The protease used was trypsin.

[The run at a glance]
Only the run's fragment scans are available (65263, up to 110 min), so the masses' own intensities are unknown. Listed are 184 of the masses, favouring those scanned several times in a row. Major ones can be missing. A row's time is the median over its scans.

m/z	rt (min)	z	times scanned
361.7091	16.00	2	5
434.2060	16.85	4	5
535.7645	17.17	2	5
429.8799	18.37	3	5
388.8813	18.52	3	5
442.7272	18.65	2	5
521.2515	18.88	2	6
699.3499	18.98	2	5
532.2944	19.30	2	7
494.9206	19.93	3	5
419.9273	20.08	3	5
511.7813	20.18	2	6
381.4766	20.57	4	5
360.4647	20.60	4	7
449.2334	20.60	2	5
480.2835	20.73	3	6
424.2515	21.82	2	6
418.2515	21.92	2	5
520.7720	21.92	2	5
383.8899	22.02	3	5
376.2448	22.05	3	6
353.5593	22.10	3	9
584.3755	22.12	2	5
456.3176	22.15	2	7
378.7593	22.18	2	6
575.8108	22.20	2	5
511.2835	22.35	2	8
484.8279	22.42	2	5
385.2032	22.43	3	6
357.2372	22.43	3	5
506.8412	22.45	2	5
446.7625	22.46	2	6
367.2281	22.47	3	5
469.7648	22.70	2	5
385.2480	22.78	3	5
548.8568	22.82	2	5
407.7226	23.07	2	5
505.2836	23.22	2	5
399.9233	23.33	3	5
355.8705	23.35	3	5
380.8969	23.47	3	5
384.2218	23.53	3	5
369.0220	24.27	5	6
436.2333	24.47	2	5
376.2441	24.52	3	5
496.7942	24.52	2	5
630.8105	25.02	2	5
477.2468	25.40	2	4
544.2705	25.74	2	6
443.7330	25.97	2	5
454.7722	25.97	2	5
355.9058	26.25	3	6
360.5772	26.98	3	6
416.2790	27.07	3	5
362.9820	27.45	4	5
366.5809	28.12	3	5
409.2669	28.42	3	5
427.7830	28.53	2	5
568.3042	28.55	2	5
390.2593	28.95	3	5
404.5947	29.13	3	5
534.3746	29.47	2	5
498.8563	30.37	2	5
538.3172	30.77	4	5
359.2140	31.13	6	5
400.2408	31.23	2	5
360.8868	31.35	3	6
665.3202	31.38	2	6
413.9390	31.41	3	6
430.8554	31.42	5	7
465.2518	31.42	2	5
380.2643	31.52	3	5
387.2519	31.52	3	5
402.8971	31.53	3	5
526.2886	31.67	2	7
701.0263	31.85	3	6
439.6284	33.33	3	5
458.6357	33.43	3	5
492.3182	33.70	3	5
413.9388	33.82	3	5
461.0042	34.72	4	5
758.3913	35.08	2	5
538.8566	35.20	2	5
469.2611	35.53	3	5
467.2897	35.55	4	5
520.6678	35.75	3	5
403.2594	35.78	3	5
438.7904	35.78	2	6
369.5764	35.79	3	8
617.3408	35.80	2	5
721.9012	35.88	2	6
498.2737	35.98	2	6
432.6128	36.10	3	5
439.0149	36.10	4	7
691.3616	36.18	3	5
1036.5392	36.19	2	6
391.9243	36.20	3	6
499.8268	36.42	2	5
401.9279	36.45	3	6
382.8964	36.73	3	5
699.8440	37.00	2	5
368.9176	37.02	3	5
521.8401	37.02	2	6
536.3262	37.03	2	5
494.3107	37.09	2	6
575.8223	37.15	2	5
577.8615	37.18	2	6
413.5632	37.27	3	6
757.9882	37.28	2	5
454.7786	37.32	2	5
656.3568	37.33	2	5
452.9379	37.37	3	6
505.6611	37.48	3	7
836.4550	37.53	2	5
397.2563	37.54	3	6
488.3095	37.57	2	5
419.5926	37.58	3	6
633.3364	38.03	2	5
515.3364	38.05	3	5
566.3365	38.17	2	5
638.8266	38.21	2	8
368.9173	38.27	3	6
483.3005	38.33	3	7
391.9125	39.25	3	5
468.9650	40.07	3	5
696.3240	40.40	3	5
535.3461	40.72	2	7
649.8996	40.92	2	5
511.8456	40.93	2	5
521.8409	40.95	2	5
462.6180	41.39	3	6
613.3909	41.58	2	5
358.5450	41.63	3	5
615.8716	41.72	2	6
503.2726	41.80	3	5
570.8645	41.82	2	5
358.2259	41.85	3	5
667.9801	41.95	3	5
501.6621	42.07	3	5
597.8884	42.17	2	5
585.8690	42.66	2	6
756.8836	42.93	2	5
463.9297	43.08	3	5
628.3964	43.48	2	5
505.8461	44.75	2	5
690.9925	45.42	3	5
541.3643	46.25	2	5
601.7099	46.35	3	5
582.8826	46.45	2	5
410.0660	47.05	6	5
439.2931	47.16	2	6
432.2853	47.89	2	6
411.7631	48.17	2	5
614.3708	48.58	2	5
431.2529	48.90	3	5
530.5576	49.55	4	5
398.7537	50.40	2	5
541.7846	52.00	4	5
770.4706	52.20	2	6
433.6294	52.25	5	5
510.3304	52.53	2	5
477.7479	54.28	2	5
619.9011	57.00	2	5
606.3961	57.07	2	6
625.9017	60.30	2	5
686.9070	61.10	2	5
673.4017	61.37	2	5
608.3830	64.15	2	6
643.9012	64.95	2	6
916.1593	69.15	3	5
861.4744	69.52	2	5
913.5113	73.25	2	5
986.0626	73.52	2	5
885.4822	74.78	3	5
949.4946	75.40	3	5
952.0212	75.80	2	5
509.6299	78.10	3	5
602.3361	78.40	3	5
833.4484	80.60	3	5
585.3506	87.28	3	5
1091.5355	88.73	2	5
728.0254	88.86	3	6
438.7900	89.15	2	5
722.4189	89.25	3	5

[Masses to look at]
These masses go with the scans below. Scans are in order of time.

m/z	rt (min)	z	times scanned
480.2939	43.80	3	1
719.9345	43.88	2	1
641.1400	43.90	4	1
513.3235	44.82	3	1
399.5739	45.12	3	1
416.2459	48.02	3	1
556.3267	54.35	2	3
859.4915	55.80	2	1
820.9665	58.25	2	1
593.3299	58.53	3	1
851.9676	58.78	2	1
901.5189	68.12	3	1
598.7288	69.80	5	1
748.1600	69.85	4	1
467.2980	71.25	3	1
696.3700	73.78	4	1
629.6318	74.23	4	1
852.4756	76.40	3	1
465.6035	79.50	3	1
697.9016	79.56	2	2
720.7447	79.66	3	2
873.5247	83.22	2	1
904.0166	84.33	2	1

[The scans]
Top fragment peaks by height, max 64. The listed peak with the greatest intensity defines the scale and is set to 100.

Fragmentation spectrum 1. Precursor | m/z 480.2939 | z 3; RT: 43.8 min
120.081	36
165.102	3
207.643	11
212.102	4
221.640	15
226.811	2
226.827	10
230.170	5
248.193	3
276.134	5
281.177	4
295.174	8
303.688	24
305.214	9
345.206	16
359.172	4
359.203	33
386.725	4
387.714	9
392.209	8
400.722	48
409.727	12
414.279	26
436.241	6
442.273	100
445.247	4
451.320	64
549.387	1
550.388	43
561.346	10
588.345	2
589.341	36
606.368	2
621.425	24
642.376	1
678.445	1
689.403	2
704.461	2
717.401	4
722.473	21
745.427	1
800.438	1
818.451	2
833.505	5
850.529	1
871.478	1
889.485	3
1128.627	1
Assignment: (+304.21)-HFQTAVK(+304.21) (0.99)
Ions assigned: {"451.320": "y1", "550.388": "y2", "621.425": "y3", "722.473": "y4", "850.529": "y5", "442.273": "b1", "221.640": "b1^2", "589.341": "b2", "295.174": "b2^2", "717.401": "b3", "359.203": "b3^2", "818.451": "b4", "409.727": "b4^2", "889.485": "b5", "445.247": "b5^2", "704.461": "y4-H2O", "833.505": "y5-NH3", "800.438": "b4-H2O", "400.722": "b4-H2O^2", "871.478": "b5-H2O", "436.241": "b5-H2O^2", "414.279": "a1", "561.346": "a2", "689.403": "a3", "276.134": "internal-FQ", "120.081": "imm F", "305.214": "cleaved tag"}

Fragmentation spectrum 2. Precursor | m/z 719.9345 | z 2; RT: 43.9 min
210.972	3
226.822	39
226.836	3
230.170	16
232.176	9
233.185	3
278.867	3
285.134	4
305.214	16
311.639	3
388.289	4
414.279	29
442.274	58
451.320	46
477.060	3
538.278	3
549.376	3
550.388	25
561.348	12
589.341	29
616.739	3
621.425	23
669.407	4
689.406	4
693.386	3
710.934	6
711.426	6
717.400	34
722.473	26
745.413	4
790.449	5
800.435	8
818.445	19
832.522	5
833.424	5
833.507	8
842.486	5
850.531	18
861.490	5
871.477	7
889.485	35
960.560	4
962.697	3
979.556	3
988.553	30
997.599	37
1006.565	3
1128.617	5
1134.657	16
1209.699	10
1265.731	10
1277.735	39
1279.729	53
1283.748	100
The same neutral mass as scan 1, at another charge and at about the same time. Recurring here: that scan's b3, b4, b5, y1, y2, y3, y4 and y5.
Assignment: (+304.21)-HFQTAVK(+304.21) (0.99)
Ions assigned: {"451.320": "y1", "550.388": "y2", "621.425": "y3", "722.473": "y4", "850.531": "y5", "997.599": "y6", "442.274": "b1", "589.341": "b2", "717.400": "b3", "818.445": "b4", "889.485": "b5", "988.553": "b6", "832.522": "y5-H2O", "833.507": "y5-NH3", "800.435": "b4-H2O", "871.477": "b5-H2O", "414.279": "a1", "561.348": "a2", "689.406": "a3", "790.449": "a4", "861.490": "a5", "960.560": "a6", "710.934": "parent-H2O^2", "711.426": "parent-NH3^2", "305.214": "cleaved tag"}

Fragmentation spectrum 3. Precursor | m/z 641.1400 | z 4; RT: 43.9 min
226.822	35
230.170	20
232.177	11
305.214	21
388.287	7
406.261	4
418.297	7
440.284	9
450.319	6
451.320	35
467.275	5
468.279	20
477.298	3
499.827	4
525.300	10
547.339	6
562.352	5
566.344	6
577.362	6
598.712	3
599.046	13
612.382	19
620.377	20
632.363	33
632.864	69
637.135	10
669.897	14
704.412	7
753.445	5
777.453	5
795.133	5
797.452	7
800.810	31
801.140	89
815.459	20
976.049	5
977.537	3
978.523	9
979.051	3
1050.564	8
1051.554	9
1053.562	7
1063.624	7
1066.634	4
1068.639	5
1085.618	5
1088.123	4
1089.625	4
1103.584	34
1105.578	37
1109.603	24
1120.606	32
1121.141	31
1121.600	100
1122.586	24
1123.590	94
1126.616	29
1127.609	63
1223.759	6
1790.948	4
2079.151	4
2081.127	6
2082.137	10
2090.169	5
Assignment: (+304.21)-LESGSK(+304.21)QPQK(+304.21)DK(+304.21) (0.90)
Ions assigned: {"451.320": "y1", "566.344": "y2", "499.827": "y3^2", "1223.759": "y5", "612.382": "y5^2", "418.297": "b1", "547.339": "b2", "669.897": "b7^2", "704.412": "b11^3", "1063.624": "y11-H2O^2", "305.214": "cleaved tag"}

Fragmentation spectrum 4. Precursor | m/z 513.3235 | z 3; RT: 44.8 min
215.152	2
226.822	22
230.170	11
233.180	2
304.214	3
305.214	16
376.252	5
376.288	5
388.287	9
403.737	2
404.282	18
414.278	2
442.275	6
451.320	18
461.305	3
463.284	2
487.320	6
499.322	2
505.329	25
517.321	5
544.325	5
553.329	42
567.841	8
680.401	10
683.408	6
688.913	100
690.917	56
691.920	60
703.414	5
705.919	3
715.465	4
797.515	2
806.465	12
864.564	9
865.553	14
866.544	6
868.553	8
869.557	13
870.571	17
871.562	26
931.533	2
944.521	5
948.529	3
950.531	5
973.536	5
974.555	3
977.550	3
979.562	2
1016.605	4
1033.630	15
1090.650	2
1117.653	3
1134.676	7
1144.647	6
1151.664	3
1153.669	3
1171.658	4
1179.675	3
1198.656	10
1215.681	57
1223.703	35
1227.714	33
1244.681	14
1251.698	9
Assignment: (+304.21)-VTPISERK(+304.21) (0.98)
Ions assigned: {"451.320": "y1", "304.214": "y2^2", "1033.630": "y6", "517.321": "y6^2", "1134.676": "y7", "567.841": "y7^2", "404.282": "b1", "505.329": "b2", "715.465": "b4", "931.533": "b6", "544.325": "b7^2", "806.465": "y4-NH3", "403.737": "y4-NH3^2", "1016.605": "y6-NH3", "1117.653": "y7-NH3", "487.320": "b2-H2O", "376.288": "a1", "305.214": "cleaved tag"}

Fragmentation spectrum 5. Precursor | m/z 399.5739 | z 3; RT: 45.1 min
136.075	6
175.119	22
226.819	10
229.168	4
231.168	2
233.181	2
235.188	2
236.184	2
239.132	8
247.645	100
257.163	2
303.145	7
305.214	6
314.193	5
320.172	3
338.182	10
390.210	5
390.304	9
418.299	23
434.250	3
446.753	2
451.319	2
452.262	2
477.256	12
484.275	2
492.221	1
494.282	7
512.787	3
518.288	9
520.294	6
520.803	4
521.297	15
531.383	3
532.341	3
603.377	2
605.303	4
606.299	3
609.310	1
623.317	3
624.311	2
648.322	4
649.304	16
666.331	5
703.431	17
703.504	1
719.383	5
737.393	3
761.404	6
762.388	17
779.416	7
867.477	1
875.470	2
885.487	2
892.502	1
Assignment: (+304.21)-IIGDYRR (0.99)
Ions assigned: {"175.119": "y1", "494.282": "y3", "247.645": "y3^2", "609.310": "y4", "666.331": "y5", "779.416": "y6", "390.210": "y6^2", "418.299": "b1", "531.383": "b2", "703.431": "b4", "314.193": "y2-NH3", "477.256": "y3-NH3", "239.132": "y3-NH3^2", "648.322": "y5-H2O", "649.304": "y5-NH3", "761.404": "y6-H2O", "762.388": "y6-NH3", "390.304": "a1", "320.172": "internal-YR", "492.221": "internal-GDYR", "136.075": "imm Y", "305.214": "cleaved tag"}

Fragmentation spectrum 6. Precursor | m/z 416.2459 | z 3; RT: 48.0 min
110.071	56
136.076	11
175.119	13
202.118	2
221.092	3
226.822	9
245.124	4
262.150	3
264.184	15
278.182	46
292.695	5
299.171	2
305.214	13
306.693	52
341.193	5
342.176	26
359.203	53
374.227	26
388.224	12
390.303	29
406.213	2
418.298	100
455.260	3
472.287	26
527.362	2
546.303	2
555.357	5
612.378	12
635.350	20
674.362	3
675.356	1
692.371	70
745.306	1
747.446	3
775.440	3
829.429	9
Assignment: (+304.21)-LHGYLPSR (0.99)
Ions assigned: {"175.119": "y1", "262.150": "y2", "359.203": "y3", "472.287": "y4", "635.350": "y5", "692.371": "y6", "829.429": "y7", "418.298": "b1", "555.357": "b2", "278.182": "b2^2", "612.378": "b3", "306.693": "b3^2", "775.440": "b4", "388.224": "b4^2", "245.124": "y2-NH3", "341.193": "y3-H2O", "342.176": "y3-NH3", "455.260": "y4-NH3", "674.362": "y6-H2O", "406.213": "y7-H2O^2", "390.303": "a1", "527.362": "a2", "747.446": "a4", "221.092": "internal-GY", "110.071": "imm H", "136.076": "imm Y", "305.214": "cleaved tag"}

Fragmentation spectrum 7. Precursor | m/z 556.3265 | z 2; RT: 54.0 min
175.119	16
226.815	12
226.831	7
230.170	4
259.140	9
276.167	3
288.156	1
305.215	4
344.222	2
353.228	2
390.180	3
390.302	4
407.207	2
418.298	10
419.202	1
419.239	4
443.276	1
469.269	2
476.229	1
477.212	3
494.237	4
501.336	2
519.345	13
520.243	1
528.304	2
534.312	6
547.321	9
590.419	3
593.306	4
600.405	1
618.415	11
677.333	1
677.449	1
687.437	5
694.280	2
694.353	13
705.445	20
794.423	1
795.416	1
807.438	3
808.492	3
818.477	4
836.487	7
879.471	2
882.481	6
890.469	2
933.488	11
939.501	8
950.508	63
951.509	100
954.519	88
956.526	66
Assignment: (+304.21)-LTVSMTR (0.99)
Ions assigned: {"175.119": "y1", "276.167": "y2", "407.207": "y3", "494.237": "y4", "593.306": "y5", "694.353": "y6", "418.298": "b1", "519.345": "b2", "618.415": "b3", "705.445": "b4", "836.487": "b5", "259.140": "y2-NH3", "390.180": "y3-NH3", "476.229": "y4-H2O", "477.212": "y4-NH3", "677.333": "y6-NH3", "501.336": "b2-H2O", "600.405": "b3-H2O", "687.437": "b4-H2O", "818.477": "b5-H2O", "390.302": "a1", "590.419": "a3", "677.449": "a4", "808.492": "a5", "547.321": "parent-H2O^2", "288.156": "internal-TVS", "305.215": "cleaved tag"}

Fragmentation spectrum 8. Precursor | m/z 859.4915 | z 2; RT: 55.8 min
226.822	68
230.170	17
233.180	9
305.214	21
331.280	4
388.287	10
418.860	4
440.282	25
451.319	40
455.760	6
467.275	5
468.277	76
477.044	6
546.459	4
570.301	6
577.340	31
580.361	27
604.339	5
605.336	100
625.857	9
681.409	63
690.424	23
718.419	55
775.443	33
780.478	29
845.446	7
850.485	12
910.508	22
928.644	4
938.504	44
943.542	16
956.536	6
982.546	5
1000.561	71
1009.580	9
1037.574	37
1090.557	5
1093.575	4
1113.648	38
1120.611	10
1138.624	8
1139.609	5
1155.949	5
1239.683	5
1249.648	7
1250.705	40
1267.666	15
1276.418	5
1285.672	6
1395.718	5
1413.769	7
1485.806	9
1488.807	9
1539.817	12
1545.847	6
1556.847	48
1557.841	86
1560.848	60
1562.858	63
Assignment: (+304.21)-YHLGYVTEK(+304.21) (0.99)
Ions assigned: {"451.319": "y1", "580.361": "y2", "681.409": "y3", "780.478": "y4", "943.542": "y5", "1000.561": "y6", "1113.648": "y7", "1250.705": "y8", "625.857": "y8^2", "468.277": "b1", "605.336": "b2", "718.419": "b3", "775.443": "b4", "938.504": "b5", "1037.574": "b6", "1138.624": "b7", "1267.666": "b8", "982.546": "y6-H2O", "1120.611": "b7-H2O", "1249.648": "b8-H2O", "440.282": "a1", "577.340": "a2", "690.424": "a3", "910.508": "a5", "1009.580": "a6", "850.485": "parent-H2O^2", "305.214": "cleaved tag"}

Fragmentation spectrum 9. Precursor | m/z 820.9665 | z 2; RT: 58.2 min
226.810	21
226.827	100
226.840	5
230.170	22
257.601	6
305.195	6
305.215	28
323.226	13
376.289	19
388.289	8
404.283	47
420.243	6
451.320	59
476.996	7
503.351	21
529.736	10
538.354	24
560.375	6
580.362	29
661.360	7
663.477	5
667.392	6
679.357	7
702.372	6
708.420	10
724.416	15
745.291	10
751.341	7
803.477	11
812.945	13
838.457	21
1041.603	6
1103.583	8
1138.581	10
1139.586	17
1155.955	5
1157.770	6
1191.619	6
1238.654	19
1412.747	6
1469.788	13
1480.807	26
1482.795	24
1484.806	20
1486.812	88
Assignment: (+304.21)-VVGGWNGESK(+304.21) (0.99)
Ions assigned: {"451.320": "y1", "538.354": "y2", "667.392": "y3", "724.416": "y4", "838.457": "y5", "1138.581": "y8", "404.283": "b1", "503.351": "b2", "560.375": "b3", "803.477": "b5", "1103.583": "b8", "376.289": "a1", "305.215": "cleaved tag"}

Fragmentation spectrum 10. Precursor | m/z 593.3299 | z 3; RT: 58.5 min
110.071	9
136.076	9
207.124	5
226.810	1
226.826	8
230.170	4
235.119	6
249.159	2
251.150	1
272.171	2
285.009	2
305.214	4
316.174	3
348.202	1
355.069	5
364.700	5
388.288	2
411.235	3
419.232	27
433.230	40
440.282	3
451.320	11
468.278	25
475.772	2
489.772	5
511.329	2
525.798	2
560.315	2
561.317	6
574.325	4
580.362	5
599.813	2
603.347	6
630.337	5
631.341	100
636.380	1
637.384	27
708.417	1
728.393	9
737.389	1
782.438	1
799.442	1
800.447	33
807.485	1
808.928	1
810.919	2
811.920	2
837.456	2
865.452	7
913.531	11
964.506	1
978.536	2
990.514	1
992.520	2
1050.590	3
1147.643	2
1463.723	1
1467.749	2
Assignment: (+304.21)-YYPHLYGEK(+304.21) (0.99)
Ions assigned: {"451.320": "y1", "580.362": "y2", "637.384": "y3", "800.447": "y4", "913.531": "y5", "1050.590": "y6", "525.798": "y6^2", "1147.643": "y7", "574.325": "y7^2", "468.278": "b1", "631.341": "b2", "728.393": "b3", "865.452": "b4", "433.230": "b4^2", "978.536": "b5", "489.772": "b5^2", "599.813": "b7^2", "782.438": "y4-H2O", "440.282": "a1", "603.347": "a2", "837.456": "a4", "207.124": "internal-PH-CO", "235.119": "internal-PH", "251.150": "internal-HL", "348.202": "internal-PHL", "110.071": "imm H", "136.076": "imm Y", "305.214": "cleaved tag"}

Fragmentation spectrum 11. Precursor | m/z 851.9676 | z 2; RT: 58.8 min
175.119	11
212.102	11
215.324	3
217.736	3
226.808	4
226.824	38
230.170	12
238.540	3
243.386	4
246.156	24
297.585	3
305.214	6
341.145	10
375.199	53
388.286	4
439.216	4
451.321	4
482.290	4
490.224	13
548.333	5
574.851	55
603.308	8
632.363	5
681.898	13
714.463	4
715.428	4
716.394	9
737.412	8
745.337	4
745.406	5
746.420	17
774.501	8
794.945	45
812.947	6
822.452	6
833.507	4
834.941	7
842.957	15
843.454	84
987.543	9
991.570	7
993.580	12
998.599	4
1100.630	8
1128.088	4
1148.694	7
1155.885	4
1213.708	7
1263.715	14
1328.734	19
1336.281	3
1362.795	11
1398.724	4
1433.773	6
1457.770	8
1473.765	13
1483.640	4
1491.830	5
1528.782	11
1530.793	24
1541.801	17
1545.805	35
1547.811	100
Assignment: NPEVDK(+304.21)LIDEAR (0.99)
Ions assigned: {"175.119": "y1", "246.156": "y2", "375.199": "y3", "490.224": "y4", "603.308": "y5", "716.394": "y6", "1148.694": "y7", "574.851": "y7^2", "1263.715": "y8", "632.363": "y8^2", "1362.795": "y9", "681.898": "y9^2", "1491.830": "y10", "746.420": "y10^2", "794.945": "y11^2", "212.102": "b2", "341.145": "b3", "987.543": "b6", "1100.630": "b7", "1213.708": "b8", "1328.734": "b9", "1457.770": "b10", "737.412": "y10-H2O^2", "842.957": "parent-H2O^2", "843.454": "parent-NH3^2", "548.333": "internal-DK(+304.21)", "774.501": "internal-DK(+304.21)LI", "305.214": "cleaved tag"}

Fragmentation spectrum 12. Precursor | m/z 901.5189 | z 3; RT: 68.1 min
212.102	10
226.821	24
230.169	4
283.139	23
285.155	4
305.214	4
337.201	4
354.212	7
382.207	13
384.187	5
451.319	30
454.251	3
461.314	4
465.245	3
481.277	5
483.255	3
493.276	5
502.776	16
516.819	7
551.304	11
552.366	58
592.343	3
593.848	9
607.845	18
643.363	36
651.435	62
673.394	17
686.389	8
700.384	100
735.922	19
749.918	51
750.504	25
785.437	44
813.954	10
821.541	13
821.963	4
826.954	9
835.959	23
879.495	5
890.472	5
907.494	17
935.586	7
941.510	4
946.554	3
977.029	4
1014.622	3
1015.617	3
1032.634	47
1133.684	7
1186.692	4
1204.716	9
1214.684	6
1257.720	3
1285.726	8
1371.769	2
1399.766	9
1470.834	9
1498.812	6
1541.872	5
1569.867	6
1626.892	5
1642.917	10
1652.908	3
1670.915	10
Assignment: (+304.21)-RPDYAPPLANVATPNAVVTK(+304.21) (0.99)
Ions assigned: {"451.319": "y1", "552.366": "y2", "651.435": "y3", "750.504": "y4", "821.541": "y5", "935.586": "y6", "1032.634": "y7", "516.819": "y7^2", "1133.684": "y8", "1204.716": "y9", "461.314": "b1", "673.394": "b3", "337.201": "b3^2", "907.494": "b5", "454.251": "b5^2", "502.776": "b6^2", "551.304": "b7^2", "1214.684": "b8", "607.845": "b8^2", "1285.726": "b9", "643.363": "b9^2", "1399.766": "b10", "700.384": "b10^2", "749.918": "b11^2", "1569.867": "b12", "785.437": "b12^2", "1670.915": "b13", "835.959": "b13^2", "941.510": "b15^2", "977.029": "b16^2", "1014.622": "y7-H2O", "1015.617": "y7-NH3", "890.472": "b5-NH3", "1652.908": "b13-H2O", "826.954": "b13-H2O^2", "879.495": "a5", "1186.692": "a8", "1257.720": "a9", "1371.769": "a10", "1541.872": "a12", "1642.917": "a13", "212.102": "internal-PN", "283.139": "internal-PNA", "285.155": "internal-ANV", "382.207": "internal-PNAV", "384.187": "internal-ATPN", "481.277": "internal-PNAVV", "493.276": "internal-PPLAN", "592.343": "internal-PPLANV", "305.214": "cleaved tag"}

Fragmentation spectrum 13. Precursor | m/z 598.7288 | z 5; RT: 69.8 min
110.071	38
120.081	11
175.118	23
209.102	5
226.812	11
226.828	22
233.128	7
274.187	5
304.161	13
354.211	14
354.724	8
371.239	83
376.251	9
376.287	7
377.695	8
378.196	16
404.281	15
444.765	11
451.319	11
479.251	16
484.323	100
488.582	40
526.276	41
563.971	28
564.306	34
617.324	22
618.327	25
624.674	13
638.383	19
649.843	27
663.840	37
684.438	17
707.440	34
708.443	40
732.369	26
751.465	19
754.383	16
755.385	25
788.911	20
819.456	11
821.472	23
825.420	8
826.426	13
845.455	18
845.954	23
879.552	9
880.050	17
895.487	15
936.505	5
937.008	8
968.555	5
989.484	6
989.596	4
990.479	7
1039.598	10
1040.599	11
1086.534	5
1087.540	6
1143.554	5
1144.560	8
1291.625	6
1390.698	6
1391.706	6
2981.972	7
Assignment: (+304.21)-YGLIHEDGHHLLVTSGTGNSILPVR (0.99)
Ions assigned: {"175.118": "y1", "274.187": "y2", "371.239": "y3", "484.323": "y4", "684.438": "y6", "638.383": "b3", "751.465": "b4", "444.765": "b5^2", "663.840": "b9^2", "732.369": "b10^2", "488.582": "b10^3", "788.911": "b11^2", "526.276": "b11^3", "845.455": "b12^2", "563.971": "b12^3", "354.211": "y3-NH3", "936.505": "b14-H2O^2", "110.071": "imm H", "564.306": "b12^3 iso1", "845.954": "b12^2 iso1", "937.008": "b14-H2O^2 iso1"}
Looks chimeric with: (+304.21)-VVFGPYAHALEER [z=3] - y2 304.161, y5 617.324, b4 707.440, y6 754.383, y7 825.420

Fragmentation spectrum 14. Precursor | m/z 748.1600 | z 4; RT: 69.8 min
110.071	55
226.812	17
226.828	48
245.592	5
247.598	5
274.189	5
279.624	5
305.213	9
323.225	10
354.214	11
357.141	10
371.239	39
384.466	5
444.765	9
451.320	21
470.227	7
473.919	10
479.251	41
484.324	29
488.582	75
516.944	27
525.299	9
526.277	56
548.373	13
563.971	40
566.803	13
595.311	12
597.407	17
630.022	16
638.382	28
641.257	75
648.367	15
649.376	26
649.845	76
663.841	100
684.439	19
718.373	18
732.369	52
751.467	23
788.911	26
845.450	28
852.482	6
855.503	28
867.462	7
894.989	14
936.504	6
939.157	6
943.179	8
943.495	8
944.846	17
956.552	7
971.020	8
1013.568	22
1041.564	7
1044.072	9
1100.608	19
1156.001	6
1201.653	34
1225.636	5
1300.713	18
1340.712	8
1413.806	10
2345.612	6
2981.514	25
Same neutral mass as scan 13, at another charge and at about the same time. Recurring here: that scan's b11^2, b11^3, b12^2, b12^3, y2, y3, y4 and y6.
Assignment: (+304.21)-YGLIHEDGHHLLVTSGTGNSILPVR (0.99)
Ions assigned: {"274.189": "y2", "371.239": "y3", "484.324": "y4", "597.407": "y5", "684.439": "y6", "855.503": "y8", "956.552": "y9", "1013.568": "y10", "1100.608": "y11", "1201.653": "y12", "1300.713": "y13", "1413.806": "y14", "525.299": "b2", "638.382": "b3", "751.467": "b4", "444.765": "b5^2", "566.803": "b7^2", "595.311": "b8^2", "663.841": "b9^2", "732.369": "b10^2", "488.582": "b10^3", "788.911": "b11^2", "526.277": "b11^3", "845.450": "b12^2", "563.971": "b12^3", "894.989": "b13^2", "354.214": "y3-NH3", "936.504": "b14-H2O^2", "110.071": "imm H", "305.213": "cleaved tag"}

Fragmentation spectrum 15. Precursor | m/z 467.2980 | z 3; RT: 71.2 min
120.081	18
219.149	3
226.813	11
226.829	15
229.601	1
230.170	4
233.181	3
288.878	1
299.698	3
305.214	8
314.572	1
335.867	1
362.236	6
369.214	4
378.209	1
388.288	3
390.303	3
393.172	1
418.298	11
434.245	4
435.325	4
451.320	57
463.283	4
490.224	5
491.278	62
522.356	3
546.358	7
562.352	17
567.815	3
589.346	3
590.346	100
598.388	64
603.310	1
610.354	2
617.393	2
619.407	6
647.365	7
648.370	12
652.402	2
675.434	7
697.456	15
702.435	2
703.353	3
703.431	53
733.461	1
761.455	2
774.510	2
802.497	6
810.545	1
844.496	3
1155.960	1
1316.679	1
Assignment: (+304.21)-GEVIVFK(+304.21) (0.98)
Ions assigned: {"451.320": "y1", "598.388": "y2", "299.698": "y2^2", "697.456": "y3", "810.545": "y4", "362.236": "b1", "491.278": "b2", "590.346": "b3", "703.431": "b4", "802.497": "b5", "463.283": "a2", "562.352": "a3", "675.434": "a4", "774.510": "a5", "120.081": "imm F", "305.214": "cleaved tag"}

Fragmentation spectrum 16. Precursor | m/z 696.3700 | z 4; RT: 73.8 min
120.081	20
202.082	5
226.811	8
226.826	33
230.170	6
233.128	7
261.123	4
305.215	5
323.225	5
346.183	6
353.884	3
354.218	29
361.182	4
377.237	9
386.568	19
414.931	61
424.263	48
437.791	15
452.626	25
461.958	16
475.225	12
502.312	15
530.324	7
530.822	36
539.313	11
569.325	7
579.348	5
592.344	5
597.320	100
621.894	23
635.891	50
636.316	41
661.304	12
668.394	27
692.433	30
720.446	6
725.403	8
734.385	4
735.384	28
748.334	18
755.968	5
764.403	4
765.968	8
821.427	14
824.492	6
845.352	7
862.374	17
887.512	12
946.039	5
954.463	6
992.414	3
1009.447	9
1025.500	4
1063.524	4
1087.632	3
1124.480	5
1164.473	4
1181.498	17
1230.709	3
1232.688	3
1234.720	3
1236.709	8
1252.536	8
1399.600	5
Assignment: (+304.21)-K(+304.21)HEGPLIFAGDFNSWNGER (0.99)
Ions assigned: {"361.182": "y3", "475.225": "y4", "661.304": "y5", "748.334": "y6", "862.374": "y7", "1009.447": "y8", "1124.480": "y9", "1181.498": "y10", "1252.536": "y11", "1399.600": "y12", "437.791": "b2^2", "502.312": "b3^2", "530.822": "b4^2", "354.218": "b4^3", "579.348": "b5^2", "386.568": "b5^3", "635.891": "b6^2", "424.263": "b6^3", "692.433": "b7^2", "461.958": "b7^3", "765.968": "b8^2", "887.512": "b11^2", "845.352": "y7-NH3", "992.414": "y8-NH3", "1164.473": "y10-NH3", "202.082": "internal-NS", "120.081": "imm F", "305.215": "cleaved tag"}

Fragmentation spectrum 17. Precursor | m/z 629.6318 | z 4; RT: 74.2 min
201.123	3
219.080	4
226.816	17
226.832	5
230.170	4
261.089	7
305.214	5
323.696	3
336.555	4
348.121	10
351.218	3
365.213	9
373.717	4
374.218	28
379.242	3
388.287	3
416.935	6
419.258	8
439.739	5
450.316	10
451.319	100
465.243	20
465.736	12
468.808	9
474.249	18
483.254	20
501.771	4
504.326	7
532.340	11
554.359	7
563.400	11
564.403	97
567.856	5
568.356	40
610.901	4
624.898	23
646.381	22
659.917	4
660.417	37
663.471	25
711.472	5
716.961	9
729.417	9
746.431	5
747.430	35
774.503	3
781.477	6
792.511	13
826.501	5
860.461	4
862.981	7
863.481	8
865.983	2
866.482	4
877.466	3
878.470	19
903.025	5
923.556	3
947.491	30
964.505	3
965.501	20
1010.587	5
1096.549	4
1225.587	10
Assignment: (+304.21)-K(+304.21)AQAQIALEQDFIK(+304.21) (0.99)
Ions assigned: {"451.319": "y1", "564.403": "y2", "711.472": "y3", "826.501": "y4", "468.808": "b3^2", "504.326": "b4^2", "568.356": "b5^2", "624.898": "b6^2", "660.417": "b7^2", "716.961": "b8^2", "781.477": "b9^2", "903.025": "b11^2", "305.214": "cleaved tag"}
Looks chimeric with: (+304.21)-NLNTMSMEVIK(+304.21) [z=3] - b2 532.340, b3 646.381, y3 663.471, b4 747.430, y4 792.511, b5 878.470, y5 923.556, b6 965.501, y6 1010.587, b7 1096.549, b8 1225.587

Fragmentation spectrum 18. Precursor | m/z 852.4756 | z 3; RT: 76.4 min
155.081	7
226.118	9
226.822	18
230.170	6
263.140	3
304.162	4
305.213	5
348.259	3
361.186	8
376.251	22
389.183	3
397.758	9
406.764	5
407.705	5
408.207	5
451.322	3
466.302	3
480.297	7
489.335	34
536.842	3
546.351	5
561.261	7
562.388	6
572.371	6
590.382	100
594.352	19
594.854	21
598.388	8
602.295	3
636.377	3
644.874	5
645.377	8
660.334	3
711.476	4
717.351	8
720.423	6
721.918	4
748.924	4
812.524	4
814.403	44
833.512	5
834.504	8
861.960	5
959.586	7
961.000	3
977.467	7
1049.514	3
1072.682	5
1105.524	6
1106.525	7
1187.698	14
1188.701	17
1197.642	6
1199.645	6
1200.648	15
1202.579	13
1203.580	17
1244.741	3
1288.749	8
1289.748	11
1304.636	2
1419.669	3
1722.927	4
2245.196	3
Assignment: (+304.21)-STLNLPETGFPMRGDLAK(+304.21) (0.90)
Ions assigned: {"451.322": "y1", "748.924": "y11^2", "1722.927": "y13", "861.960": "y13^2", "720.423": "b4", "833.512": "b5", "961.000": "b15^2", "1200.648": "b9-NH3"}

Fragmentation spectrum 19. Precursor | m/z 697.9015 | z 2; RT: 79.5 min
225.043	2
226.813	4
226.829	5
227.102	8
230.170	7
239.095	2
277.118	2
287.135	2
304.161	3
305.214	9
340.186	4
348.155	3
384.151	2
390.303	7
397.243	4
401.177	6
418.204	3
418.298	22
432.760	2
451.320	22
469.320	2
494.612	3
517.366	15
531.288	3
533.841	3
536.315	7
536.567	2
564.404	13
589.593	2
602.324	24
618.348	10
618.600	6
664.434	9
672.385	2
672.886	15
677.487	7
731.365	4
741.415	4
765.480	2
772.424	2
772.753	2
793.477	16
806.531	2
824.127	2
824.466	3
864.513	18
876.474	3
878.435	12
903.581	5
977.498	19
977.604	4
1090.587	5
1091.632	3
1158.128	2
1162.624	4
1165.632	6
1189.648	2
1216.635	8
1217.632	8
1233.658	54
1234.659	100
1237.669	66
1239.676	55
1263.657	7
Assignment: (+304.21)-LVFEALNER (0.99)
Ions assigned: {"304.161": "y2", "418.204": "y3", "531.288": "y4", "602.324": "y5", "731.365": "y6", "878.435": "y7", "977.498": "y8", "418.298": "b1", "517.366": "b2", "664.434": "b3", "793.477": "b4", "864.513": "b5", "977.604": "b6", "1091.632": "b7", "287.135": "y2-NH3", "401.177": "y3-NH3", "390.303": "a1", "765.480": "a4", "348.155": "internal-FEA", "305.214": "cleaved tag"}

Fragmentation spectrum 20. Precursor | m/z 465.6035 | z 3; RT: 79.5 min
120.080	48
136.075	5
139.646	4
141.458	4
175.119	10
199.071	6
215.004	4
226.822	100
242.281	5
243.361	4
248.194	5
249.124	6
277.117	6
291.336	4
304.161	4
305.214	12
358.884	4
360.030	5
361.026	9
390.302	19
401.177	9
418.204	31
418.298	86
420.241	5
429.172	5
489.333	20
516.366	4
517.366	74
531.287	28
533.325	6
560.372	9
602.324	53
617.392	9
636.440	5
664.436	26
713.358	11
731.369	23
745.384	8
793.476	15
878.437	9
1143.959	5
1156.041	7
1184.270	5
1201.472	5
Same neutral mass as scan 19, in a different charge state and at about the same time. Shared peaks include scan 19's b3, b4, y2, y3, y4, y5, y6 and y7.
Assignment: (+304.21)-LVFEALNER (0.99)
Ions assigned: {"175.119": "y1", "304.161": "y2", "418.204": "y3", "531.287": "y4", "602.324": "y5", "731.369": "y6", "878.437": "y7", "418.298": "b1", "517.366": "b2", "664.436": "b3", "793.476": "b4", "401.177": "y3-NH3", "713.358": "y6-H2O", "390.302": "a1", "636.440": "a3", "249.124": "internal-FE-CO", "277.117": "internal-FE", "120.080": "imm F", "305.214": "cleaved tag"}

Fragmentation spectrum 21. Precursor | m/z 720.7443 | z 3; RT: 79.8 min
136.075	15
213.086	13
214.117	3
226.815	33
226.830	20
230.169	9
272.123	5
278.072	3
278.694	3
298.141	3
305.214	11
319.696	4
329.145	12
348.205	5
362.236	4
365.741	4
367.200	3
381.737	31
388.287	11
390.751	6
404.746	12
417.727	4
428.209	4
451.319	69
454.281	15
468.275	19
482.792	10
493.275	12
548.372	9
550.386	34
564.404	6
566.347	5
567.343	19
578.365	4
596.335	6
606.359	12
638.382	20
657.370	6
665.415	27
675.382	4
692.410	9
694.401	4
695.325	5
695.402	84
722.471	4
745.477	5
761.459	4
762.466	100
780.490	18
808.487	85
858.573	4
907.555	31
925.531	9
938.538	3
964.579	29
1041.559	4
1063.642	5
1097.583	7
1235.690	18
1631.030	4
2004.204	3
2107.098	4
Assignment: (+304.21)-YVAGIVGVGDYPDVK(+304.21) (0.99)
Ions assigned: {"451.319": "y1", "550.386": "y2", "665.415": "y3", "762.466": "y4", "381.737": "y4^2", "925.531": "y5", "1097.583": "y7", "468.275": "b1", "567.343": "b2", "638.382": "b3", "695.402": "b4", "808.487": "b5", "907.555": "b6", "964.579": "b7", "1063.642": "b8", "1235.690": "b10", "780.490": "a5", "213.086": "internal-PD", "214.117": "internal-GVG", "272.123": "internal-VGD", "329.145": "internal-GVGD", "136.075": "imm Y", "305.214": "cleaved tag"}

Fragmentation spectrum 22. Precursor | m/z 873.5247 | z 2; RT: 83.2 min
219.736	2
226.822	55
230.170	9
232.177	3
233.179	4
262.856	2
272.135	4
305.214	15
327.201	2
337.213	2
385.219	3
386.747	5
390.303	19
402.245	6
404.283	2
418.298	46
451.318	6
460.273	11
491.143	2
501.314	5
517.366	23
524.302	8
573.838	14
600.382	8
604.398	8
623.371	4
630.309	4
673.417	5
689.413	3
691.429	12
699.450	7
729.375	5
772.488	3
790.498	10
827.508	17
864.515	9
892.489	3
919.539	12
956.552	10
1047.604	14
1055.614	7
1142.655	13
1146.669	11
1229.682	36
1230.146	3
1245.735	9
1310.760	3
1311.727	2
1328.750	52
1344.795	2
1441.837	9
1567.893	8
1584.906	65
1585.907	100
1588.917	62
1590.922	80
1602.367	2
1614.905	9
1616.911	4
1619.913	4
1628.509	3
Assignment: (+304.21)-IVSSVEQVVVLNR (0.99)
Ions assigned: {"402.245": "y3", "501.314": "y4", "600.382": "y5", "699.450": "y6", "827.508": "y7", "956.552": "y8", "1055.614": "y9", "1142.655": "y10", "1229.682": "y11", "1328.750": "y12", "418.298": "b1", "517.366": "b2", "604.398": "b3", "691.429": "b4", "790.498": "b5", "919.539": "b6", "1047.604": "b7", "1146.669": "b8", "1245.735": "b9", "1344.795": "b10", "272.135": "y2-NH3", "385.219": "y3-NH3", "1311.727": "y12-NH3", "673.417": "b4-H2O", "772.488": "b5-H2O", "390.303": "a1", "864.515": "parent-H2O^2", "327.201": "internal-QVV", "305.214": "cleaved tag"}

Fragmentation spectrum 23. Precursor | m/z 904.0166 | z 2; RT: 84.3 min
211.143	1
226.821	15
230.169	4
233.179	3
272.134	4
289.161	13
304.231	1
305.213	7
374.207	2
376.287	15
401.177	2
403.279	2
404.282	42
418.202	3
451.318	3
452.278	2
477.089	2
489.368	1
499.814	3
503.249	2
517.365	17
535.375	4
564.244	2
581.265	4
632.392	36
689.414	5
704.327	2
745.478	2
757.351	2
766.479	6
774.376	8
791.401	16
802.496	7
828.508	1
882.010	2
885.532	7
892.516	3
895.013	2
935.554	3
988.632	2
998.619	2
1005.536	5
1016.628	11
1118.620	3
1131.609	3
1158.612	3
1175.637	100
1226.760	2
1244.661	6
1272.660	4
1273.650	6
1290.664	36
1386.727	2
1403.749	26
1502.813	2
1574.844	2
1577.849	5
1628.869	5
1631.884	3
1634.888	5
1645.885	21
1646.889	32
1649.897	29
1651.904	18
Assignment: (+304.21)-VLN(+0.98)GITLPIYENR (0.99)
Ions assigned: {"289.161": "y2", "418.202": "y3", "581.265": "y4", "791.401": "y6", "1005.536": "y8", "1118.620": "y9", "1175.637": "y10", "1290.664": "y11", "1403.749": "y12", "404.282": "b1", "517.365": "b2", "632.392": "b3", "689.414": "b4", "802.496": "b5", "1016.628": "b7", "1226.760": "b9", "272.134": "y2-NH3", "401.177": "y3-NH3", "564.244": "y4-NH3", "774.376": "y6-NH3", "1158.612": "y10-NH3", "1272.660": "y11-H2O", "1386.727": "y12-NH3", "885.532": "b6-H2O", "998.619": "b7-H2O", "376.287": "a1", "489.368": "a2", "988.632": "a7", "895.013": "parent-H2O^2", "211.143": "internal-LP", "374.207": "internal-PIY", "503.249": "internal-PIYE", "305.213": "cleaved tag"}

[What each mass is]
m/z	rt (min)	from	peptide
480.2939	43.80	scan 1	(+304.21)-HFQTAVK(+304.21)
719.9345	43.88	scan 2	(+304.21)-HFQTAVK(+304.21)
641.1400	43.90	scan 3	(+304.21)-LESGSK(+304.21)QPQK(+304.21)DK(+304.21)
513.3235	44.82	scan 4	(+304.21)-VTPISERK(+304.21)
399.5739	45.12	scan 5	(+304.21)-IIGDYRR
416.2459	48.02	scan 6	(+304.21)-LHGYLPSR
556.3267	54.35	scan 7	(+304.21)-LTVSMTR
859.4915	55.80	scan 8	(+304.21)-YHLGYVTEK(+304.21)
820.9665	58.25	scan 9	(+304.21)-VVGGWNGESK(+304.21)
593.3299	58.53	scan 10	(+304.21)-YYPHLYGEK(+304.21)
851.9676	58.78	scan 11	NPEVDK(+304.21)LIDEAR
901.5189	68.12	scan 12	(+304.21)-RPDYAPPLANVATPNAVVTK(+304.21)
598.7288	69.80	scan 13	(+304.21)-YGLIHEDGHHLLVTSGTGNSILPVR
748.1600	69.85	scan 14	(+304.21)-YGLIHEDGHHLLVTSGTGNSILPVR
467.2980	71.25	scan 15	(+304.21)-GEVIVFK(+304.21)
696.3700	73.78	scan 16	(+304.21)-K(+304.21)HEGPLIFAGDFNSWNGER
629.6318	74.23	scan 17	(+304.21)-K(+304.21)AQAQIALEQDFIK(+304.21)
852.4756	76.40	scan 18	(+304.21)-STLNLPETGFPMRGDLAK(+304.21)
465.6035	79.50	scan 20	(+304.21)-LVFEALNER
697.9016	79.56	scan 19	(+304.21)-LVFEALNER
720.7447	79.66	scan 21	(+304.21)-YVAGIVGVGDYPDVK(+304.21)
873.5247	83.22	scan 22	(+304.21)-IVSSVEQVVVLNR
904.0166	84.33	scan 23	(+304.21)-VLN(+0.98)GITLPIYENR